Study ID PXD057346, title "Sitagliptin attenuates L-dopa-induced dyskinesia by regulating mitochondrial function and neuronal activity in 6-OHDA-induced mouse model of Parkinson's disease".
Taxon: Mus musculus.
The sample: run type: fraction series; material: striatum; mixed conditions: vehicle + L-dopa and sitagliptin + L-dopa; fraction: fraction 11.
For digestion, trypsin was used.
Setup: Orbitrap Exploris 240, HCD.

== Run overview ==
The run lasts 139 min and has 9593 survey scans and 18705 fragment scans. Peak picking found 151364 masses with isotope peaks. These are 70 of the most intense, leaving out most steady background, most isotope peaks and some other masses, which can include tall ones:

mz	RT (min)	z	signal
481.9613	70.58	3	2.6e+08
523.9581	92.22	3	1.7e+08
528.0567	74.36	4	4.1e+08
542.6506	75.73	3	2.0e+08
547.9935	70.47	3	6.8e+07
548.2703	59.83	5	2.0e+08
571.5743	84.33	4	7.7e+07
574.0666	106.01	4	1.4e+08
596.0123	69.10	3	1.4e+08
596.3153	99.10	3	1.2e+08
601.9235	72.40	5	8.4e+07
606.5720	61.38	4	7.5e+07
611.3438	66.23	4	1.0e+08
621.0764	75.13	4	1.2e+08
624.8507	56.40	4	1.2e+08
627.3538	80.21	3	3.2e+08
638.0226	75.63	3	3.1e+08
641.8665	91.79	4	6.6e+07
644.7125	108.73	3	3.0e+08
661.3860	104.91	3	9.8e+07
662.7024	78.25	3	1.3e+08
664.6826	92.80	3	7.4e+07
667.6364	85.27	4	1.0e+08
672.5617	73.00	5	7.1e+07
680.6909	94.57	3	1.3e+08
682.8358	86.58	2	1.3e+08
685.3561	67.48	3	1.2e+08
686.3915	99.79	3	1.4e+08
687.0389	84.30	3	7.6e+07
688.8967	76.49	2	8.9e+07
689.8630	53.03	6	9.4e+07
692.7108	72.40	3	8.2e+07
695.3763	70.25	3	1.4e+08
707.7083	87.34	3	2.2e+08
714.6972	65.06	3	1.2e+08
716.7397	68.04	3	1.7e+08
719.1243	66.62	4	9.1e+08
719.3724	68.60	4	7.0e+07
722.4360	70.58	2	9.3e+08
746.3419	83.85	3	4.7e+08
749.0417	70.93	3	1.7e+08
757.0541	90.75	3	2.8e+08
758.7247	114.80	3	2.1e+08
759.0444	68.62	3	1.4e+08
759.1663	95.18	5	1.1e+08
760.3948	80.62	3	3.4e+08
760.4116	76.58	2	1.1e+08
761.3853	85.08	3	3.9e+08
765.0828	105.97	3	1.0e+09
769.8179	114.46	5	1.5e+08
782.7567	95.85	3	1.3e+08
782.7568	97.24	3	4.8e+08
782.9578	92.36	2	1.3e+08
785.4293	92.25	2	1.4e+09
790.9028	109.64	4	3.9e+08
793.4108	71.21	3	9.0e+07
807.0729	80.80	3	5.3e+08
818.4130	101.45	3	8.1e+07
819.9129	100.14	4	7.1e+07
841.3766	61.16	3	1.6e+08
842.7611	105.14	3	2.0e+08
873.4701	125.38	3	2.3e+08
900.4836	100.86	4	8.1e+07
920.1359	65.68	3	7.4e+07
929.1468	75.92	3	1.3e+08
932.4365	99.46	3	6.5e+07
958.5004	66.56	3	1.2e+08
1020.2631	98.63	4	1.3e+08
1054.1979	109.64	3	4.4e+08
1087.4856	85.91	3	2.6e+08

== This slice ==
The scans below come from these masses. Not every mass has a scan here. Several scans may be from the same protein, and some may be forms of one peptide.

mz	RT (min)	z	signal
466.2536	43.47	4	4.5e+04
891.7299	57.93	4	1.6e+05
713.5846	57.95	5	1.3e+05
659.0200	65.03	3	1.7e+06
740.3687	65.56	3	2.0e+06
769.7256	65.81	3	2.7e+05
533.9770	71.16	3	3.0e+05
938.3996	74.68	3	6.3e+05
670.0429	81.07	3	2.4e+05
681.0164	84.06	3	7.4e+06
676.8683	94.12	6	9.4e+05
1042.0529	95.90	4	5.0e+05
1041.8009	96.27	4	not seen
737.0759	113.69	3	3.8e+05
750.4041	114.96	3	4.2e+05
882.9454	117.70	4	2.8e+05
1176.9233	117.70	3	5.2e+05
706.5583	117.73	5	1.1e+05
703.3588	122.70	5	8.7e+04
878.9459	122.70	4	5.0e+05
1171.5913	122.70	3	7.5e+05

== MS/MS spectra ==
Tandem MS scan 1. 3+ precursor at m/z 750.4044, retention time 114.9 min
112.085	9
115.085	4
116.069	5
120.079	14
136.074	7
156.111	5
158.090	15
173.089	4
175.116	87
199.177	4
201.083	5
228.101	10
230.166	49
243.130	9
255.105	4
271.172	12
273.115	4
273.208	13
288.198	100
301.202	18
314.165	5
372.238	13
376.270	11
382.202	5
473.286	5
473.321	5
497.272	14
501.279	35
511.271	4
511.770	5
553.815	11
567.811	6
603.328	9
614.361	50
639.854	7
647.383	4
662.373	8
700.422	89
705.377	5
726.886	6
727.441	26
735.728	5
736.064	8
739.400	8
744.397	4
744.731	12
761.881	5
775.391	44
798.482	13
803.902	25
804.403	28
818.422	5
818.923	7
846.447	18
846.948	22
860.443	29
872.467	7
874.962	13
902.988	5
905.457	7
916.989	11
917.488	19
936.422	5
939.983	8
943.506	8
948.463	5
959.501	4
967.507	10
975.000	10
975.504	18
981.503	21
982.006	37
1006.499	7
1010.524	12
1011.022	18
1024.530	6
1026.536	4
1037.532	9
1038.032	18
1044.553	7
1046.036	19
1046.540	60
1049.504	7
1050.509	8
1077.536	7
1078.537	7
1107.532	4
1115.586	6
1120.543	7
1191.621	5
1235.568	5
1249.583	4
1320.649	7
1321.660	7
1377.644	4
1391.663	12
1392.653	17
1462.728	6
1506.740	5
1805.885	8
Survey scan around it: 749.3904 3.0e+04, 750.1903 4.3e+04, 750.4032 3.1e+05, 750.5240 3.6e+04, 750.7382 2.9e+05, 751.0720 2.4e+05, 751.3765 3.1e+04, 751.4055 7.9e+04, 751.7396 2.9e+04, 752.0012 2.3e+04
Suggested sequence: none found

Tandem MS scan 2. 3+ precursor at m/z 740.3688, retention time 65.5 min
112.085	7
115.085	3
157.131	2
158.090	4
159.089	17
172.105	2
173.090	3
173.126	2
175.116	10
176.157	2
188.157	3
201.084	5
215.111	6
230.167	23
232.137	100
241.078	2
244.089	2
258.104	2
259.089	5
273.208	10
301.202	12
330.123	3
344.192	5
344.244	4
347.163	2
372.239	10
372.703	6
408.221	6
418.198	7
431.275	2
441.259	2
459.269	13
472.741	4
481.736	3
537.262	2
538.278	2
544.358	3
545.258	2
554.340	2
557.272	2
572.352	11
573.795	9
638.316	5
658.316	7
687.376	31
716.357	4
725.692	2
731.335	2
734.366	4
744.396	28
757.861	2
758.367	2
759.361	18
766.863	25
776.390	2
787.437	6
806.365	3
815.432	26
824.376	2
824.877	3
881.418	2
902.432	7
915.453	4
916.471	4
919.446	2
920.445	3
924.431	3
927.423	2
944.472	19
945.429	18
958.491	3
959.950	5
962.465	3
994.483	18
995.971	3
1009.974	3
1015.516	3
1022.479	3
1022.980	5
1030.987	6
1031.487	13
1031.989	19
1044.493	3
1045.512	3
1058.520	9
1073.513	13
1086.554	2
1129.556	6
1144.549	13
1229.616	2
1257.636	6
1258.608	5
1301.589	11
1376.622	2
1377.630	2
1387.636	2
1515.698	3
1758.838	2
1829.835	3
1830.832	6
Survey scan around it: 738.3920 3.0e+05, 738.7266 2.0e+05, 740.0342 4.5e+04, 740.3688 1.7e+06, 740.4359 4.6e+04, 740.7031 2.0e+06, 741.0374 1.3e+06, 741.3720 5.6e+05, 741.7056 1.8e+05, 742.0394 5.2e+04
Suggested sequence: (tmt)-AASLDGAEEALWTTRADGR [0.99]
Source protein: Long-chain-fatty-acid--CoA ligase ACSBG1 (Acsbg1, Q99PU5)
Ions assigned:
ion	m/z
Imm-R-17	112.085
y(1)-17	158.090
Imm-W	159.089
internal AE-28	173.090
y(1)	175.116
internal AE	201.084
y(2)-17	215.111
whole tag	230.167
y(2)	232.137
internal EE-18	241.078
internal DGA	244.089
internal GAE	258.104
internal EE	259.089
a(1)	273.208
b(1)	301.202
internal AEE	330.123
a(2)	344.244
y(3)	347.163
b(2)	372.239
y(4)	418.198
a(3)	431.275
b(3)-18	441.259
b(3)	459.269
y(8)^2+	481.736
y(9)^2+	538.278
a(4)	544.358
b(4)-18	554.340
y(5)-17	557.272
b(4)	572.352
y(10)^2+	573.795
y(11)^2+	638.316
y(6)-17	658.316
b(5)	687.376
prec-18^3+	734.366
b(6)	744.396
y(14)-18^2+	757.861
y(14)-18^2+ iso1	758.367
y(7)-17	759.361
y(14)^2+	766.863
y(7)	776.390
a(7)	787.437
b(7)	815.432
y(15)^2+	824.376
y(15)^2+ iso1	824.877
y(17)^2+	924.431
b(8)	944.472
y(18)^2+	959.950
y(8)	962.465
b(17)^2+	994.483
y(9)-17	1058.520
b(9)	1073.513
y(10)-17	1129.556
b(10)	1144.549
b(11)	1257.636
y(11)-17	1258.608
y(12)-17	1387.636
y(14)-17	1515.698
y(17)-18	1829.835
y(17)-17	1830.832

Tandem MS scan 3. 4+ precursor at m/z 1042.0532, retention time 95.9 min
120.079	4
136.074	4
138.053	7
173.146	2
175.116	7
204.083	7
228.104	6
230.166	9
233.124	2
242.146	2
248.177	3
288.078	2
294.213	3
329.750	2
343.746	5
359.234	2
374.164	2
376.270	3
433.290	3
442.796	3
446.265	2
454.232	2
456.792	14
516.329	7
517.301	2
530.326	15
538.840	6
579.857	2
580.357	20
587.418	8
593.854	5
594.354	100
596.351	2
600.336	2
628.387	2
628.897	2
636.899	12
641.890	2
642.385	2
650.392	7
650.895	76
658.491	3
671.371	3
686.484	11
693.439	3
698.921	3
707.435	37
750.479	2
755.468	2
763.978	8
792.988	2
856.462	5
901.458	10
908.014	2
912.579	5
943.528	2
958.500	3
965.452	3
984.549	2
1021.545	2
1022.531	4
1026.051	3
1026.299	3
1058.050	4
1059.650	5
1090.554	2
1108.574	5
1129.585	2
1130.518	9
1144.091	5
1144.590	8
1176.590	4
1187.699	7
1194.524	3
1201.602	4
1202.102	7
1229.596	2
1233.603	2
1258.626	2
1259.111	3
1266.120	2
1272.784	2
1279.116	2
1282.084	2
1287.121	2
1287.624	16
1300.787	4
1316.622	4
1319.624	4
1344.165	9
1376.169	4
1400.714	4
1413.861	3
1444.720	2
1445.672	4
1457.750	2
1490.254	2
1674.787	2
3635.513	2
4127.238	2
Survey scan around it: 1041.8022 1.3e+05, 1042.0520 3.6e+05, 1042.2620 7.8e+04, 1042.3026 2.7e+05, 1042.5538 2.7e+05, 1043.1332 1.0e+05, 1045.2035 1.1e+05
Suggested sequence: (tmt)-K(tmt)VPEFQLLIGDDATAQLK(tmt)ESVGGDTEAM(ox)ASALR via the M+1 peak [0.90]
Source protein: Mannose-6-phosphate isomerase (Mpi, Q924M7)
Ions assigned:
ion	m/z
Imm-F	120.079
y(1)	175.116
whole tag	230.166
internal QL	242.146
internal GDD	288.078
b(1)^2+	294.213
b(2)^2+	343.746
y(3)	359.234
internal PEF	374.164
y(4)	446.265
b(4)^2+	456.792
y(5)	517.301
b(5)^2+	530.326
b(1)	587.418
b(6)^2+	594.354
y(6)-64	600.336
b(7)-18^2+	641.890
b(7)-17^2+	642.385
b(7)^2+	650.895
a(2)	658.491
y(7)-64	671.371
b(2)	686.484
b(8)-17^2+	698.921
b(8)^2+	707.435
b(9)-17^2+	755.468
b(9)^2+	763.978
y(9)-64	901.458
b(4)	912.579
y(9)	965.452
b(14)-18^2+	984.549
b(5)	1059.650
y(12)-64	1130.518
b(6)	1187.699
y(12)	1194.524
y(22)-64^2+	1201.602
y(22)-64^2+ iso1	1202.102
y(13)-64	1229.596
y(22)^2+	1233.603
a(7)	1272.784
y(24)-64^2+	1287.624
b(7)	1300.787
y(14)-64	1316.622
y(24)^2+	1319.624
y(25)-64^2+	1344.165
y(25)^2+	1376.169
b(8)	1413.861
y(15)-64	1445.672

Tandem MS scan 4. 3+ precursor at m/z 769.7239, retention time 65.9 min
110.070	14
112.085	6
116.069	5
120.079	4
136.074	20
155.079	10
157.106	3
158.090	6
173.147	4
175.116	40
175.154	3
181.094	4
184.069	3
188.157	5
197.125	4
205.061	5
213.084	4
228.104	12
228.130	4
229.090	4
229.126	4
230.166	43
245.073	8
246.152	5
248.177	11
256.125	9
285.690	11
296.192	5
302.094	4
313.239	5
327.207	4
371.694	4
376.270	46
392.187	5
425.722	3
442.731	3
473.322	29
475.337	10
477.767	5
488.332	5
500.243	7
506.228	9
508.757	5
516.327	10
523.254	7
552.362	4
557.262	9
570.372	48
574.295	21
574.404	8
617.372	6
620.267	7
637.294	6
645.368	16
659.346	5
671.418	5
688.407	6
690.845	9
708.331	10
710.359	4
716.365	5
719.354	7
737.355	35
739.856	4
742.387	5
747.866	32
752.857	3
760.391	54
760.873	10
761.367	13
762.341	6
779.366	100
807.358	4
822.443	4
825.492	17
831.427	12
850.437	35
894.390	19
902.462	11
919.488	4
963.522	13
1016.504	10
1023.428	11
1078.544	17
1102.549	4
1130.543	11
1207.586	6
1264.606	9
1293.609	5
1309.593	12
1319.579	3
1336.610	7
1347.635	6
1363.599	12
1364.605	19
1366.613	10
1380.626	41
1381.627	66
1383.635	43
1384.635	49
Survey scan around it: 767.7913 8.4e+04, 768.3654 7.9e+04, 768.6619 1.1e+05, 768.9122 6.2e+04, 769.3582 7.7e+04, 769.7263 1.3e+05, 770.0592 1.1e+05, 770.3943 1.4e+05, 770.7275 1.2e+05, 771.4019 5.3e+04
Suggested sequence: (tmt)-SQEYLLDEGM(ox)APGTPPK(tmt) [0.99]
Source protein: Caskin-1 (Caskin1, Q6P9K8)
Ions assigned:
ion	m/z
Imm-Y	136.074
whole tag	230.166
internal PGT	256.125
y(3)^2+	285.690
internal DEG	302.094
y(4)-18^2+	327.207
y(1)	376.270
y(2)	473.322
y(3)-18	552.362
y(3)	570.372
b(3)	574.295
y(4)	671.418
b(4)	737.355
a(5)	822.443
y(6)	825.492
b(5)	850.437
b(6)	963.522
b(7)	1078.544
b(8)	1207.586
b(9)	1264.606
b(10)-64	1347.635

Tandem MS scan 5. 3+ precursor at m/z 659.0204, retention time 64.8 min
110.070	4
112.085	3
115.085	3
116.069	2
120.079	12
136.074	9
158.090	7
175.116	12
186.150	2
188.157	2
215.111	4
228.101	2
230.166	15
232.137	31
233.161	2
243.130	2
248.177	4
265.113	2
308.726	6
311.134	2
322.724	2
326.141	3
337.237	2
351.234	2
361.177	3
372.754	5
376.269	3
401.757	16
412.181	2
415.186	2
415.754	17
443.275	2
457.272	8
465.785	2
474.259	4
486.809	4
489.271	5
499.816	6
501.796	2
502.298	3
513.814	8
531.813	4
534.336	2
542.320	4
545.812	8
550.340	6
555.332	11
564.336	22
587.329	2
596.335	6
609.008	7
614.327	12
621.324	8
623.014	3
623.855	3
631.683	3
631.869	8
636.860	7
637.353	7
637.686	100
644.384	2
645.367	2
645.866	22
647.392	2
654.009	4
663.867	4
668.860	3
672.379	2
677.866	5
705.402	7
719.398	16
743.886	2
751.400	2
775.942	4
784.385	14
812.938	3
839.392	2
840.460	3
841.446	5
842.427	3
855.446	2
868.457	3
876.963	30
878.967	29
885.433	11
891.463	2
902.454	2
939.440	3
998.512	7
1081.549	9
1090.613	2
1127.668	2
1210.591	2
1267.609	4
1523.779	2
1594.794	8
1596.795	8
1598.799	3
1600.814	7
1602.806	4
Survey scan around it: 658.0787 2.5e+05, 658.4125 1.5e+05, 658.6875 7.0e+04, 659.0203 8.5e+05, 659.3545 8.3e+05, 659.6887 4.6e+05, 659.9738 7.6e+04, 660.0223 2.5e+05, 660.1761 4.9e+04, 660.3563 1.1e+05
Suggested sequence: (tmt)-GK(tmt)GEM(ox)LTYFLEGR [0.99]
Source protein: Adenylate cyclase type 1 (Adcy1, O88444)
Ions assigned:
ion	m/z
Imm-R-17	112.085
Imm-F	120.079
Imm-Y	136.074
y(1)-17	158.090
y(1)	175.116
y(2)-17	215.111
whole tag	230.166
y(2)	232.137
b(2)^2+	322.724
b(3)^2+	351.234
y(3)	361.177
internal TYF	412.181
b(4)^2+	415.754
y(4)	474.259
b(5)^2+	489.271
b(6)^2+	545.812
b(7)-18^2+	587.329
b(7)^2+	596.335
y(5)	621.324
prec-64^3+	637.686
b(8)-18^2+	668.860
b(8)^2+	677.866
b(9)^2+	751.400
y(6)	784.385
y(7)	885.433
y(8)	998.512
y(9)-64	1081.549
b(6)	1090.613
b(7)-64	1127.668
y(10)-64	1210.591
y(11)-64	1267.609

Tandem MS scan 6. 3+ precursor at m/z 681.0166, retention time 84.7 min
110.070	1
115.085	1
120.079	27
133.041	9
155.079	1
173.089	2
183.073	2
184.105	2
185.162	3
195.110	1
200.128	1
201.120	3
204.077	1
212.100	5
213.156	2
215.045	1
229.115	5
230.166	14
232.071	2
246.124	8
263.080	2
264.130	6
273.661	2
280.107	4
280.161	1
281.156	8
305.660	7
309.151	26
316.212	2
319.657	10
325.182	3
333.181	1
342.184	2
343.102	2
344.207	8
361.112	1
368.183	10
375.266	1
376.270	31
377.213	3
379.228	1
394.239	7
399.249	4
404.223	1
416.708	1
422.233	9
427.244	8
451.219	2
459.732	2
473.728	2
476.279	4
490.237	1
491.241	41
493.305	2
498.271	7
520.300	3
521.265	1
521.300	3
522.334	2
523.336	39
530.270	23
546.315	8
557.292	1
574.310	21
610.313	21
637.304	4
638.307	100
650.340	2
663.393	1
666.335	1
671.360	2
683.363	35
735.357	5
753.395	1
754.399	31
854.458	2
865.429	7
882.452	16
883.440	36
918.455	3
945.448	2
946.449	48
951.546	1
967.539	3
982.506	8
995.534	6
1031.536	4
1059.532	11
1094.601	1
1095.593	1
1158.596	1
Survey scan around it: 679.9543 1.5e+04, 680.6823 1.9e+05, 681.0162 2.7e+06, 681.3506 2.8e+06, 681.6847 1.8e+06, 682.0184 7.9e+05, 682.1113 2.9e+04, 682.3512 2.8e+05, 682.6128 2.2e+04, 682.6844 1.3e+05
Suggested sequence: (tmt)-NM(ox)FPPNLVEAC(cam)FK(tmt) [0.99]
Source protein: Excitatory amino acid transporter 1 (Slc1a3, P56564) (or a close relative)
Ions assigned:
ion	m/z
Imm-F	120.079
Imm-C(cam)	133.041
internal PN-28	184.105
internal LV-28	185.162
internal PP	195.110
internal VE-28	201.120
internal AC(cam)-28	204.077
internal PN	212.100
internal LV	213.156
internal VE	229.115
whole tag	230.166
internal AC(cam)	232.071
internal PPN	309.151
a(1)	316.212
internal PNL	325.182
y(3)^2+	342.184
internal EAC(cam)-18	343.102
b(1)	344.207
internal EAC(cam)	361.112
y(1)	376.270
internal PPNL	422.233
b(2)-64	427.244
b(2)	491.241
internal PPNLV	521.300
y(2)	523.336
b(3)-64	574.310
a(3)	610.313
b(3)	638.307
internal PPNLVE	650.340
y(3)-17	666.335
b(4)-64	671.360
y(3)	683.363
b(4)	735.357
y(4)	754.399
y(5)-18	865.429
b(6)-64	882.452
y(5)	883.440
a(6)	918.455
b(6)	946.449
y(6)	982.506
b(7)-64	995.534
a(7)	1031.536
b(7)	1059.532
b(8)-64	1094.601
y(7)	1095.593
b(8)	1158.596

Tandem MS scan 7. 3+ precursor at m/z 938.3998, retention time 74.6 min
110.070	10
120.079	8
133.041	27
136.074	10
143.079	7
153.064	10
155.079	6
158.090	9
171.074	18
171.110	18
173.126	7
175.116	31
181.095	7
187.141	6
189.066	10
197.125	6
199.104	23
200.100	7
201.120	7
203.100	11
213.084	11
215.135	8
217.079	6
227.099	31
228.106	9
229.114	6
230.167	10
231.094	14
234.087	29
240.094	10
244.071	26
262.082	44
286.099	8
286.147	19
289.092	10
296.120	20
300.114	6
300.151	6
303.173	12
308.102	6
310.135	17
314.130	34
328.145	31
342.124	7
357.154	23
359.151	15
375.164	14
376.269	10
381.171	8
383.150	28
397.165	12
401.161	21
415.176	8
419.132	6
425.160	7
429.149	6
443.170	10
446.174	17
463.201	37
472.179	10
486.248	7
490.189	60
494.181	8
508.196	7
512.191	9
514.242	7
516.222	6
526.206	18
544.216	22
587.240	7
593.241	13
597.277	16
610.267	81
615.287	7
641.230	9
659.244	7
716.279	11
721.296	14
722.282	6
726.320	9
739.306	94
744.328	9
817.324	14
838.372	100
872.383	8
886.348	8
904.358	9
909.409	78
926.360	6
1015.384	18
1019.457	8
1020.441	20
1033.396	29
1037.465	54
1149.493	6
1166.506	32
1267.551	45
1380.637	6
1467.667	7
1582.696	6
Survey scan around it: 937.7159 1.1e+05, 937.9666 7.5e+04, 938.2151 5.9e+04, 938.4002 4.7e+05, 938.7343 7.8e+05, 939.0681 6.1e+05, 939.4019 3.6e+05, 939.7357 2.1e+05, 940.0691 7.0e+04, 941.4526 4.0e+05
Suggested sequence: C(cam)TLDPETSEPTDSLTEQAVEFC(cam)QR [0.99]
Source protein: Long-chain-fatty-acid--CoA ligase ACSBG1 (Acsbg1, Q99PU5)
Ions assigned:
ion	m/z
Imm-F	120.079
a(1)	133.041
y(1)-17	158.090
internal AV	171.110
internal SL-28	173.126
y(1)	175.116
internal PT-18	181.095
internal TL-28	187.141
internal TL-18	197.125
internal PT	199.104
internal QA	200.100
internal SL	201.120
internal ET-28	203.100
internal DP	213.084
internal TL	215.135
internal SE	217.079
internal PE	227.099
internal LD	229.114
internal ET	231.094
a(2)	234.087
b(2)-18	244.071
b(2)	262.082
y(2)-17	286.147
internal C(cam)Q	289.092
internal SEP-18	296.120
internal AVE	300.151
y(2)	303.173
internal FC(cam)	308.102
internal PET-18	310.135
internal SEP	314.130
internal PET	328.145
internal DPE	342.124
b(3)-18	357.154
internal TEQ	359.151
b(3)	375.164
internal PTDS	401.161
internal PETS	415.176
internal DPET	443.170
y(3)-17	446.174
y(3)	463.201
b(4)-18	472.179
b(4)	490.189
internal PTDSL	514.242
internal PETSE	544.216
b(5)	587.240
y(4)-17	593.241
y(4)	610.267
internal PTDSLT	615.287
b(6)	716.279
y(5)-18	721.296
y(5)-17	722.282
y(5)	739.306
b(7)	817.324
y(6)	838.372
b(8)-18	886.348
b(8)	904.358
y(7)	909.409
b(9)-18	1015.384
y(8)-18	1019.457
y(8)-17	1020.441
b(9)	1033.396
y(8)	1037.465
y(9)	1166.506
y(10)	1267.551
y(11)	1380.637
y(12)	1467.667
y(13)	1582.696

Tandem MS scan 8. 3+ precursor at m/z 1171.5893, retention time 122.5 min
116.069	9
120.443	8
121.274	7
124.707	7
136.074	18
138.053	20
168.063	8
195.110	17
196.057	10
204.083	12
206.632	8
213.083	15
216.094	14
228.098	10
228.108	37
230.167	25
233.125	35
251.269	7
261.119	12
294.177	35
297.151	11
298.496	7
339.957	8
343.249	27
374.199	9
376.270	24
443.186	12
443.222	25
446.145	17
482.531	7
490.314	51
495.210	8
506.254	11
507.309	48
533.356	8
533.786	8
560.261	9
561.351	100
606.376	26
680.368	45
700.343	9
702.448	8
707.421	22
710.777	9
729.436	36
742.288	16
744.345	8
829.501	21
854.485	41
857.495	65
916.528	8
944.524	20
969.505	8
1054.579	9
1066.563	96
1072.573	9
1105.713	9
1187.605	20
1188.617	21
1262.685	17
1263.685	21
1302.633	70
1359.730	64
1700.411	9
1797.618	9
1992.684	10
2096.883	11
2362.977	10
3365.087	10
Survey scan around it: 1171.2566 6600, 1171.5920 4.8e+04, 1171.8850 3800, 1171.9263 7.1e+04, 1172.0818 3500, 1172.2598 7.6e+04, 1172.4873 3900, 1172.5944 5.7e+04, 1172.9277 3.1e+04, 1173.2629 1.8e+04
Suggested sequence: (tmt)-LFAPAQSQDDPYLSIYDPPVPDFTVMK(tmt) [0.99]
Source protein: Mannose-6-phosphate isomerase (Mpi, Q924M7)
Ions assigned:
ion	m/z
Imm-Y	136.074
internal PP	195.110
internal DP	213.083
internal QS	216.094
whole tag	230.167
internal PY-28	233.125
internal PY	261.119
internal PPV	294.177
internal PAQ	297.151
b(1)	343.249
internal PYL	374.199
y(1)	376.270
internal SQDD	446.145
b(2)	490.314
internal PPVPD	506.254
y(2)	507.309
a(3)	533.356
y(7)^2+	533.786
internal PDFTV	560.261
b(3)	561.351
y(3)	606.376
y(10)^2+	680.368
y(4)	707.421
b(5)	729.436
a(6)	829.501
y(5)	854.485
b(6)	857.495
a(7)	916.528
b(7)	944.524
y(6)	969.505
b(8)-18	1054.579
y(7)	1066.563
b(8)	1072.573
b(9)	1187.605
b(9) iso1	1188.617
y(9)	1262.685
y(9) iso1	1263.685
b(10)	1302.633
y(10)	1359.730

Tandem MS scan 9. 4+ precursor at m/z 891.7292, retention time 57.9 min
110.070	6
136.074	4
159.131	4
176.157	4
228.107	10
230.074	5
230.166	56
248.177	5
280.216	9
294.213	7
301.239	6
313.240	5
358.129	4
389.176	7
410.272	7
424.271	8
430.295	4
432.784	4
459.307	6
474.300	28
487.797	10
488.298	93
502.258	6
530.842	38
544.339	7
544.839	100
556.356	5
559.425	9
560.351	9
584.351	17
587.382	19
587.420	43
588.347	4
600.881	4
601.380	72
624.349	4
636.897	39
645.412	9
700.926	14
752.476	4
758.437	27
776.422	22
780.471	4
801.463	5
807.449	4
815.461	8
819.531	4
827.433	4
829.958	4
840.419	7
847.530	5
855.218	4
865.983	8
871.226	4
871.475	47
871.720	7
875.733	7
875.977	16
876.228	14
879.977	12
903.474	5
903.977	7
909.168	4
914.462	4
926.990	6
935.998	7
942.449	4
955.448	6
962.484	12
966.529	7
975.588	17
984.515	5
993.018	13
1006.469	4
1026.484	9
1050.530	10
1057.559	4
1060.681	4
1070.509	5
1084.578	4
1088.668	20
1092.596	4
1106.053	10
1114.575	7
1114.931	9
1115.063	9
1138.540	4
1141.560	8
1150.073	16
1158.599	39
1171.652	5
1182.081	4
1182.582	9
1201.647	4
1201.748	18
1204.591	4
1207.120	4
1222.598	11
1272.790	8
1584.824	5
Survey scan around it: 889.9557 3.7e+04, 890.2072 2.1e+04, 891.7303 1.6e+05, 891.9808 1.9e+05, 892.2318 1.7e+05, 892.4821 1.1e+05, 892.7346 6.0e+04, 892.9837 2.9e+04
Suggested sequence: (tmt)-K(tmt)PYQLIAQDNEPEK(tmt)PVADSETK(tmt)M(ox) [0.99]
Source protein: Excitatory amino acid transporter 1 (Slc1a3, P56564)
Ions assigned:
ion	m/z
Imm-Y	136.074
internal DN	230.074
whole tag	230.166
b(1)^2+	294.213
internal QDN	358.129
internal PYQ	389.176
b(3)^2+	424.271
y(2)-64	459.307
b(4)^2+	488.298
internal PYQL	502.258
b(5)^2+	544.839
a(1)	559.425
y(3)-64	560.351
internal PEK(tmt)	584.351
b(1)	587.420
internal ETK(tmt)	588.347
b(6)^2+	601.380
y(3)	624.349
b(7)^2+	636.897
b(8)^2+	700.926
b(9)^2+	758.437
y(5)-64	776.422
internal PEK(tmt)PV	780.471
b(10)^2+	815.461
a(3)	819.531
y(5)	840.419
b(3)	847.530
b(11)-17^2+	871.475
prec-64^4+	875.733
prec-64^4+ iso1	875.977
prec-64^4+ iso2	876.228
b(11)^2+	879.977
y(12)^2+	903.474
y(12)^2+ iso1	903.977
y(6)	955.448
y(7)-64	962.484
b(4)	975.588
b(13)-17^2+	984.515
b(13)^2+	993.018
y(7)	1026.484
a(5)	1060.681
b(5)	1088.668
y(17)-64^2+	1150.073
y(9)-64	1158.599
b(14)^2+	1171.652
y(17)^2+	1182.081
y(17)^2+ iso1	1182.582
b(6)	1201.748
y(9)-18	1204.591
y(9)	1222.598
b(7)	1272.790

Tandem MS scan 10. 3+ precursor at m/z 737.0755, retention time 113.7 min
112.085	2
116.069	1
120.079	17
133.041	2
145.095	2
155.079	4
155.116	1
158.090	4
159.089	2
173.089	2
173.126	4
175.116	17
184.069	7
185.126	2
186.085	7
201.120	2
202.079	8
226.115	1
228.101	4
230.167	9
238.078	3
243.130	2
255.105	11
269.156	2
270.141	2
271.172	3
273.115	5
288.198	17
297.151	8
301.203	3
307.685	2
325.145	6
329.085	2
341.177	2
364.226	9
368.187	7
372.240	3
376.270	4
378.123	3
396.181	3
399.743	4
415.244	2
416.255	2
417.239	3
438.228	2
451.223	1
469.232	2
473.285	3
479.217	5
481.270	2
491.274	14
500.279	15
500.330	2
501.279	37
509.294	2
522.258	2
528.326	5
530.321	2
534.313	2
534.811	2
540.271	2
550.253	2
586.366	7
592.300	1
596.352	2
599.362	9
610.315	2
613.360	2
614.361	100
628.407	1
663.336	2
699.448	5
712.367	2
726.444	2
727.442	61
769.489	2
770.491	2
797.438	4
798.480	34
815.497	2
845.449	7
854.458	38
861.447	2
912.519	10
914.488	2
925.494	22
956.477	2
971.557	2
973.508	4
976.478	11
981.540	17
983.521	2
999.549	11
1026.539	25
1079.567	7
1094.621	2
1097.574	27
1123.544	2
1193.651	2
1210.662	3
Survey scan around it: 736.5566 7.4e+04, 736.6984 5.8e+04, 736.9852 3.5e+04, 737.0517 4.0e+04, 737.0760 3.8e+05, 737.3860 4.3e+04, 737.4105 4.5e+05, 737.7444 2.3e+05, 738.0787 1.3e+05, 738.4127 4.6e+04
Suggested sequence: (tmt)-AAELIANSLATAGD(-h2o)GLIELR [0.85]
Source protein: Prohibitin 1 (Phb1, P67778)
Ions assigned:
ion	m/z
Imm-R-17	112.085
internal AT-28	145.095
internal AT-18	155.079
y(1)-17	158.090
internal AT	173.089
internal SL-28	173.126
y(1)	175.116
internal NS-18	184.069
internal IA	185.126
internal AN	186.085
internal SL	201.120
internal NS	202.079
whole tag	230.167
internal EL	243.130
internal ANS-18	255.105
y(2)-17	271.172
internal ANS	273.115
y(2)	288.198
b(1)	301.203
internal GD(-h2o)GL	325.145
b(2)	372.240
y(3)	417.239
a(3)	473.285
b(3)	501.279
y(4)	530.321
a(4)	586.366
b(4)-18	596.352
b(4)	614.361
a(5)	699.448
b(5)	727.442
y(7)	797.438
b(6)	798.480
y(8)	854.458
b(7)	912.519
y(9)	925.494
a(8)	971.557
b(8)-18	981.540
b(8)	999.549
y(10)	1026.539
y(11)-18	1079.567
b(9)-18	1094.621
y(11)	1097.574
y(12)	1210.662

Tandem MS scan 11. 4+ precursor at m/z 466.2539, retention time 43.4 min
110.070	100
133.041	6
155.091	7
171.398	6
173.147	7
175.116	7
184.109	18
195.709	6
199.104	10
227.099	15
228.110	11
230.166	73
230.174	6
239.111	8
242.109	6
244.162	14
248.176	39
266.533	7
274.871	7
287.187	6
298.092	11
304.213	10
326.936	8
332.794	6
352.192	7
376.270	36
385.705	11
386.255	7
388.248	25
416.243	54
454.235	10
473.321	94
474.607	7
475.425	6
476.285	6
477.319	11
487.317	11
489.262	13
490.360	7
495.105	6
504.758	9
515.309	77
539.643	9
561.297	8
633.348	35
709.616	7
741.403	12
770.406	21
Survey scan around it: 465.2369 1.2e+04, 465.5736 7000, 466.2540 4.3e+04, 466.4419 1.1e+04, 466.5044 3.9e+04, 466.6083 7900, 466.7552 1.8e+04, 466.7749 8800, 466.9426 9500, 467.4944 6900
Suggested sequence: (tmt)-WVPEITHHC(cam)PK(tmt) [0.99]
Source protein: Cell division control protein 42 homolog (Cdc42, P60766)
Ions assigned:
ion	m/z
Imm-H	110.070
Imm-C(cam)	133.041
internal PE-28	199.104
internal PE	227.099
whole tag	230.166
internal TH	239.111
internal HC(cam)	298.092
internal ITH	352.192
y(1)	376.270
y(4)^2+	385.705
a(1)	388.248
b(1)	416.243
y(5)^2+	454.235
y(2)	473.321
a(2)	487.317
y(6)^2+	504.758
b(2)	515.309
y(7)^2+	561.297
y(3)	633.348
b(4)	741.403
y(4)	770.406

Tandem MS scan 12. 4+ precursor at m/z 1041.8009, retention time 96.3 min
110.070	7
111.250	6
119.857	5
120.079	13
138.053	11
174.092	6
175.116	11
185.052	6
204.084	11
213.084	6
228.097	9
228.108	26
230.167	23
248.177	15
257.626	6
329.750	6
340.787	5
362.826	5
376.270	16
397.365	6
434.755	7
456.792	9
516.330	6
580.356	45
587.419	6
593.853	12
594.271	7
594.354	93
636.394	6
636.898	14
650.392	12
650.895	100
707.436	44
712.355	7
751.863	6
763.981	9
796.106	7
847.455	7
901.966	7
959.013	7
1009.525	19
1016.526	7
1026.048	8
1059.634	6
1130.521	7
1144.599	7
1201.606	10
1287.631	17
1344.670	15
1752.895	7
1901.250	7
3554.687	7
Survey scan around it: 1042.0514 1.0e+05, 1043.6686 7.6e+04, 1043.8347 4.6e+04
Suggested sequence: (tmt)-K(tmt)VPEFQLLIGDDATAQLK(tmt)ESVGGDTEAM(ox)ASALR [0.60]
Source protein: Mannose-6-phosphate isomerase (Mpi, Q924M7), if the peptide is right
Ions assigned:
ion	m/z
Imm-F	120.079
y(1)	175.116
whole tag	230.167
b(4)^2+	456.792
b(1)	587.419
b(6)^2+	594.354
b(7)^2+	650.895
b(8)^2+	707.436
b(9)^2+	763.981
y(12)-64	1130.521

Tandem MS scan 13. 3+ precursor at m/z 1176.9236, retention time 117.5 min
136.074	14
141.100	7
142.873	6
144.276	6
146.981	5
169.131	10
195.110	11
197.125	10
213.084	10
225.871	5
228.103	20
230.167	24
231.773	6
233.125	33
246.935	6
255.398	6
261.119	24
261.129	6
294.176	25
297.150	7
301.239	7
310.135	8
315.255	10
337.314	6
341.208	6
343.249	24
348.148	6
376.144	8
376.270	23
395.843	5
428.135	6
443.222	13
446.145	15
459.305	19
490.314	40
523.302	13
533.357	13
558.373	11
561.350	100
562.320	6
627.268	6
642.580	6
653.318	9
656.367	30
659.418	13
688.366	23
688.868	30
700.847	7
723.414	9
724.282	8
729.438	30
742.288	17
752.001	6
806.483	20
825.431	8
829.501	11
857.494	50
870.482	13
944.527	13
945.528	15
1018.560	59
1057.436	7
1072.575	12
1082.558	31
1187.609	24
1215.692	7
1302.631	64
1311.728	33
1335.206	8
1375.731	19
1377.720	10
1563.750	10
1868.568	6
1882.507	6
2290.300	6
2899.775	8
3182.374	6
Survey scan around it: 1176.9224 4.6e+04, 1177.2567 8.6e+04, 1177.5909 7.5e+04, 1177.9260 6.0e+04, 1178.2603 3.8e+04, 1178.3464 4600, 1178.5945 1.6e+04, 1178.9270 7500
Against scan 8, the neutral mass is about 16.00 Da heavier. Recurring here: that scan's b(3), b(5), b(6), b(7), b(8), b(9), b(10) and y(1). Shifted by that mass: scan 8's y(2) to 523.302, y(4) to 723.414, y(5) to 870.482, y(7) to 1082.558, y(10) to 1375.731.
Suggested sequence: (tmt)-LFAPAQSQDDPYLSIYDPPVPDFTVM(ox)K(tmt) [0.99]
Source protein: Mannose-6-phosphate isomerase (Mpi, Q924M7)
Ions assigned:
ion	m/z
Imm-Y	136.074
internal PV-28	169.131
internal PP	195.110
internal PV	197.125
internal DP	213.084
whole tag	230.167
internal PY-28	233.125
internal PY	261.119
internal PPV	294.176
internal PAQ	297.150
internal DPP	310.135
a(1)	315.255
b(1)	343.249
internal DPY	376.144
y(1)	376.270
internal SQDD	446.145
y(2)-64	459.305
b(2)	490.314
y(2)	523.302
a(3)	533.357
y(3)-64	558.373
b(3)	561.350
internal PAQSQD	627.268
internal PPVPDF	653.318
y(10)-64^2+	656.367
y(4)-64	659.418
y(10)^2+	688.366
y(10)^2+ iso1	688.868
y(4)	723.414
b(5)	729.438
y(5)-64	806.483
a(6)	829.501
b(6)	857.494
y(5)	870.482
b(7)	944.527
b(7) iso1	945.528
y(7)-64	1018.560
b(8)	1072.575
y(7)	1082.558
b(9)	1187.609
b(10)	1302.631
y(10)-64	1311.728
y(10)	1375.731

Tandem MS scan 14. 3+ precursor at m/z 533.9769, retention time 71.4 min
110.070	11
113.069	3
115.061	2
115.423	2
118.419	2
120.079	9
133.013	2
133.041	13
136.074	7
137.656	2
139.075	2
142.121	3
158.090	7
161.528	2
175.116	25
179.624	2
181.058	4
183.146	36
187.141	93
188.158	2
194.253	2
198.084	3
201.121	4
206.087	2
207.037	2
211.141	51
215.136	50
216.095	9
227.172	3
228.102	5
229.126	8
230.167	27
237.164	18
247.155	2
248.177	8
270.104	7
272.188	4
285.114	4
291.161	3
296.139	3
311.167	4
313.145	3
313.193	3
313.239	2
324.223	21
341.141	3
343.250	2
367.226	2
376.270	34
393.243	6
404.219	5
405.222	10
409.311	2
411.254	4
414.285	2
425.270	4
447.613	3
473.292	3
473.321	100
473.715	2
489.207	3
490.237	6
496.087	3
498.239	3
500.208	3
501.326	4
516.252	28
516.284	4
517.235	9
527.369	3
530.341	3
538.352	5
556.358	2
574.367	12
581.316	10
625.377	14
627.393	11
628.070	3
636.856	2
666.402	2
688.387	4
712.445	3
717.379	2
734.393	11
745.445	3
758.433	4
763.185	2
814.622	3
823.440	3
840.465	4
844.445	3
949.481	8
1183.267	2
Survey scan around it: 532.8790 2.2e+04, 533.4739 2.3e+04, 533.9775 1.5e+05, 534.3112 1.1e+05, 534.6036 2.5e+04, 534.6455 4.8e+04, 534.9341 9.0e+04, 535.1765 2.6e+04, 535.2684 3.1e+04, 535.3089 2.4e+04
Suggested sequence: (tmt)-LGTPTEPTTPK(tmt) [0.90]
Source protein: Rho GTPase-activating protein 33 (Arhgap33, Q80YF9)
Ions assigned:
ion	m/z
whole tag	230.167
y(2)^2+	237.164
b(1)	343.250
y(1)	376.270
y(2)	473.321
y(3)-18	556.358
y(3)	574.367

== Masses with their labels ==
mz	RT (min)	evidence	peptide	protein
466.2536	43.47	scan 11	(tmt)-WVPEITHHC(cam)PK(tmt)	Cdc42
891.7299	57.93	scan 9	(tmt)-K(tmt)PYQLIAQDNEPEK(tmt)PVADSETK(tmt)M(ox)	Slc1a3
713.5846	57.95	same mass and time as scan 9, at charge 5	(tmt)-K(tmt)PYQLIAQDNEPEK(tmt)PVADSETK(tmt)M(ox)	Slc1a3
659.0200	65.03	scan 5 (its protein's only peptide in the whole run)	(tmt)-GK(tmt)GEM(ox)LTYFLEGR	Adcy1 (rests on one peptide)
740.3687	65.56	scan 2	(tmt)-AASLDGAEEALWTTRADGR	Acsbg1
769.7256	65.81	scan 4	(tmt)-SQEYLLDEGM(ox)APGTPPK(tmt)	Caskin1
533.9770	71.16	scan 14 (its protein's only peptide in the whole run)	(tmt)-LGTPTEPTTPK(tmt)	Arhgap33 (rests on one peptide)
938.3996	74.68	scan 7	C(cam)TLDPETSEPTDSLTEQAVEFC(cam)QR	Acsbg1
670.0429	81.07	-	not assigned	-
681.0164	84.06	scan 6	(tmt)-NM(ox)FPPNLVEAC(cam)FK(tmt)	Slc1a3 (or a close relative)
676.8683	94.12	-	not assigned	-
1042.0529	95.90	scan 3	(tmt)-K(tmt)VPEFQLLIGDDATAQLK(tmt)ESVGGDTEAM(ox)ASALR via the M+1 peak	Mpi
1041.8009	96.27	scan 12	(tmt)-K(tmt)VPEFQLLIGDDATAQLK(tmt)ESVGGDTEAM(ox)ASALR (uncertain)	Mpi, if the peptide is right
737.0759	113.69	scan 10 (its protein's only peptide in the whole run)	(tmt)-AAELIANSLATAGD(-h2o)GLIELR	Phb1 (rests on one peptide)
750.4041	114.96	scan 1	not assigned	-
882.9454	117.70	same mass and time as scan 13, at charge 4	(tmt)-LFAPAQSQDDPYLSIYDPPVPDFTVM(ox)K(tmt)	Mpi
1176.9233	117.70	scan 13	(tmt)-LFAPAQSQDDPYLSIYDPPVPDFTVM(ox)K(tmt)	Mpi
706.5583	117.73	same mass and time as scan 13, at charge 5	(tmt)-LFAPAQSQDDPYLSIYDPPVPDFTVM(ox)K(tmt)	Mpi
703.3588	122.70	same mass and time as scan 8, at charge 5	(tmt)-LFAPAQSQDDPYLSIYDPPVPDFTVMK(tmt)	Mpi
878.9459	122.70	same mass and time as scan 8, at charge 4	(tmt)-LFAPAQSQDDPYLSIYDPPVPDFTVMK(tmt)	Mpi
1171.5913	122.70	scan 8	(tmt)-LFAPAQSQDDPYLSIYDPPVPDFTVMK(tmt)	Mpi

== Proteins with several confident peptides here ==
- Scans 2 and 7: 2 peptides of Long-chain-fatty-acid--CoA ligase ACSBG1 (Acsbg1, Q99PU5). These scans cover residues 68-86 and 612-635 of its 721 residues.
- Scans 3, 8 and 13: 2 peptides of Mannose-6-phosphate isomerase (Mpi, Q924M7). These scans cover residues 163-195 and 323-349 of its 423 residues. Scan 12 may belong here too.
- Scans 6 and 9: 2 peptides of Excitatory amino acid transporter 1 (Slc1a3, P56564). These scans cover residues 176-188 and 521-543 of its 543 residues. 1 of the peptides could also come from a close relative.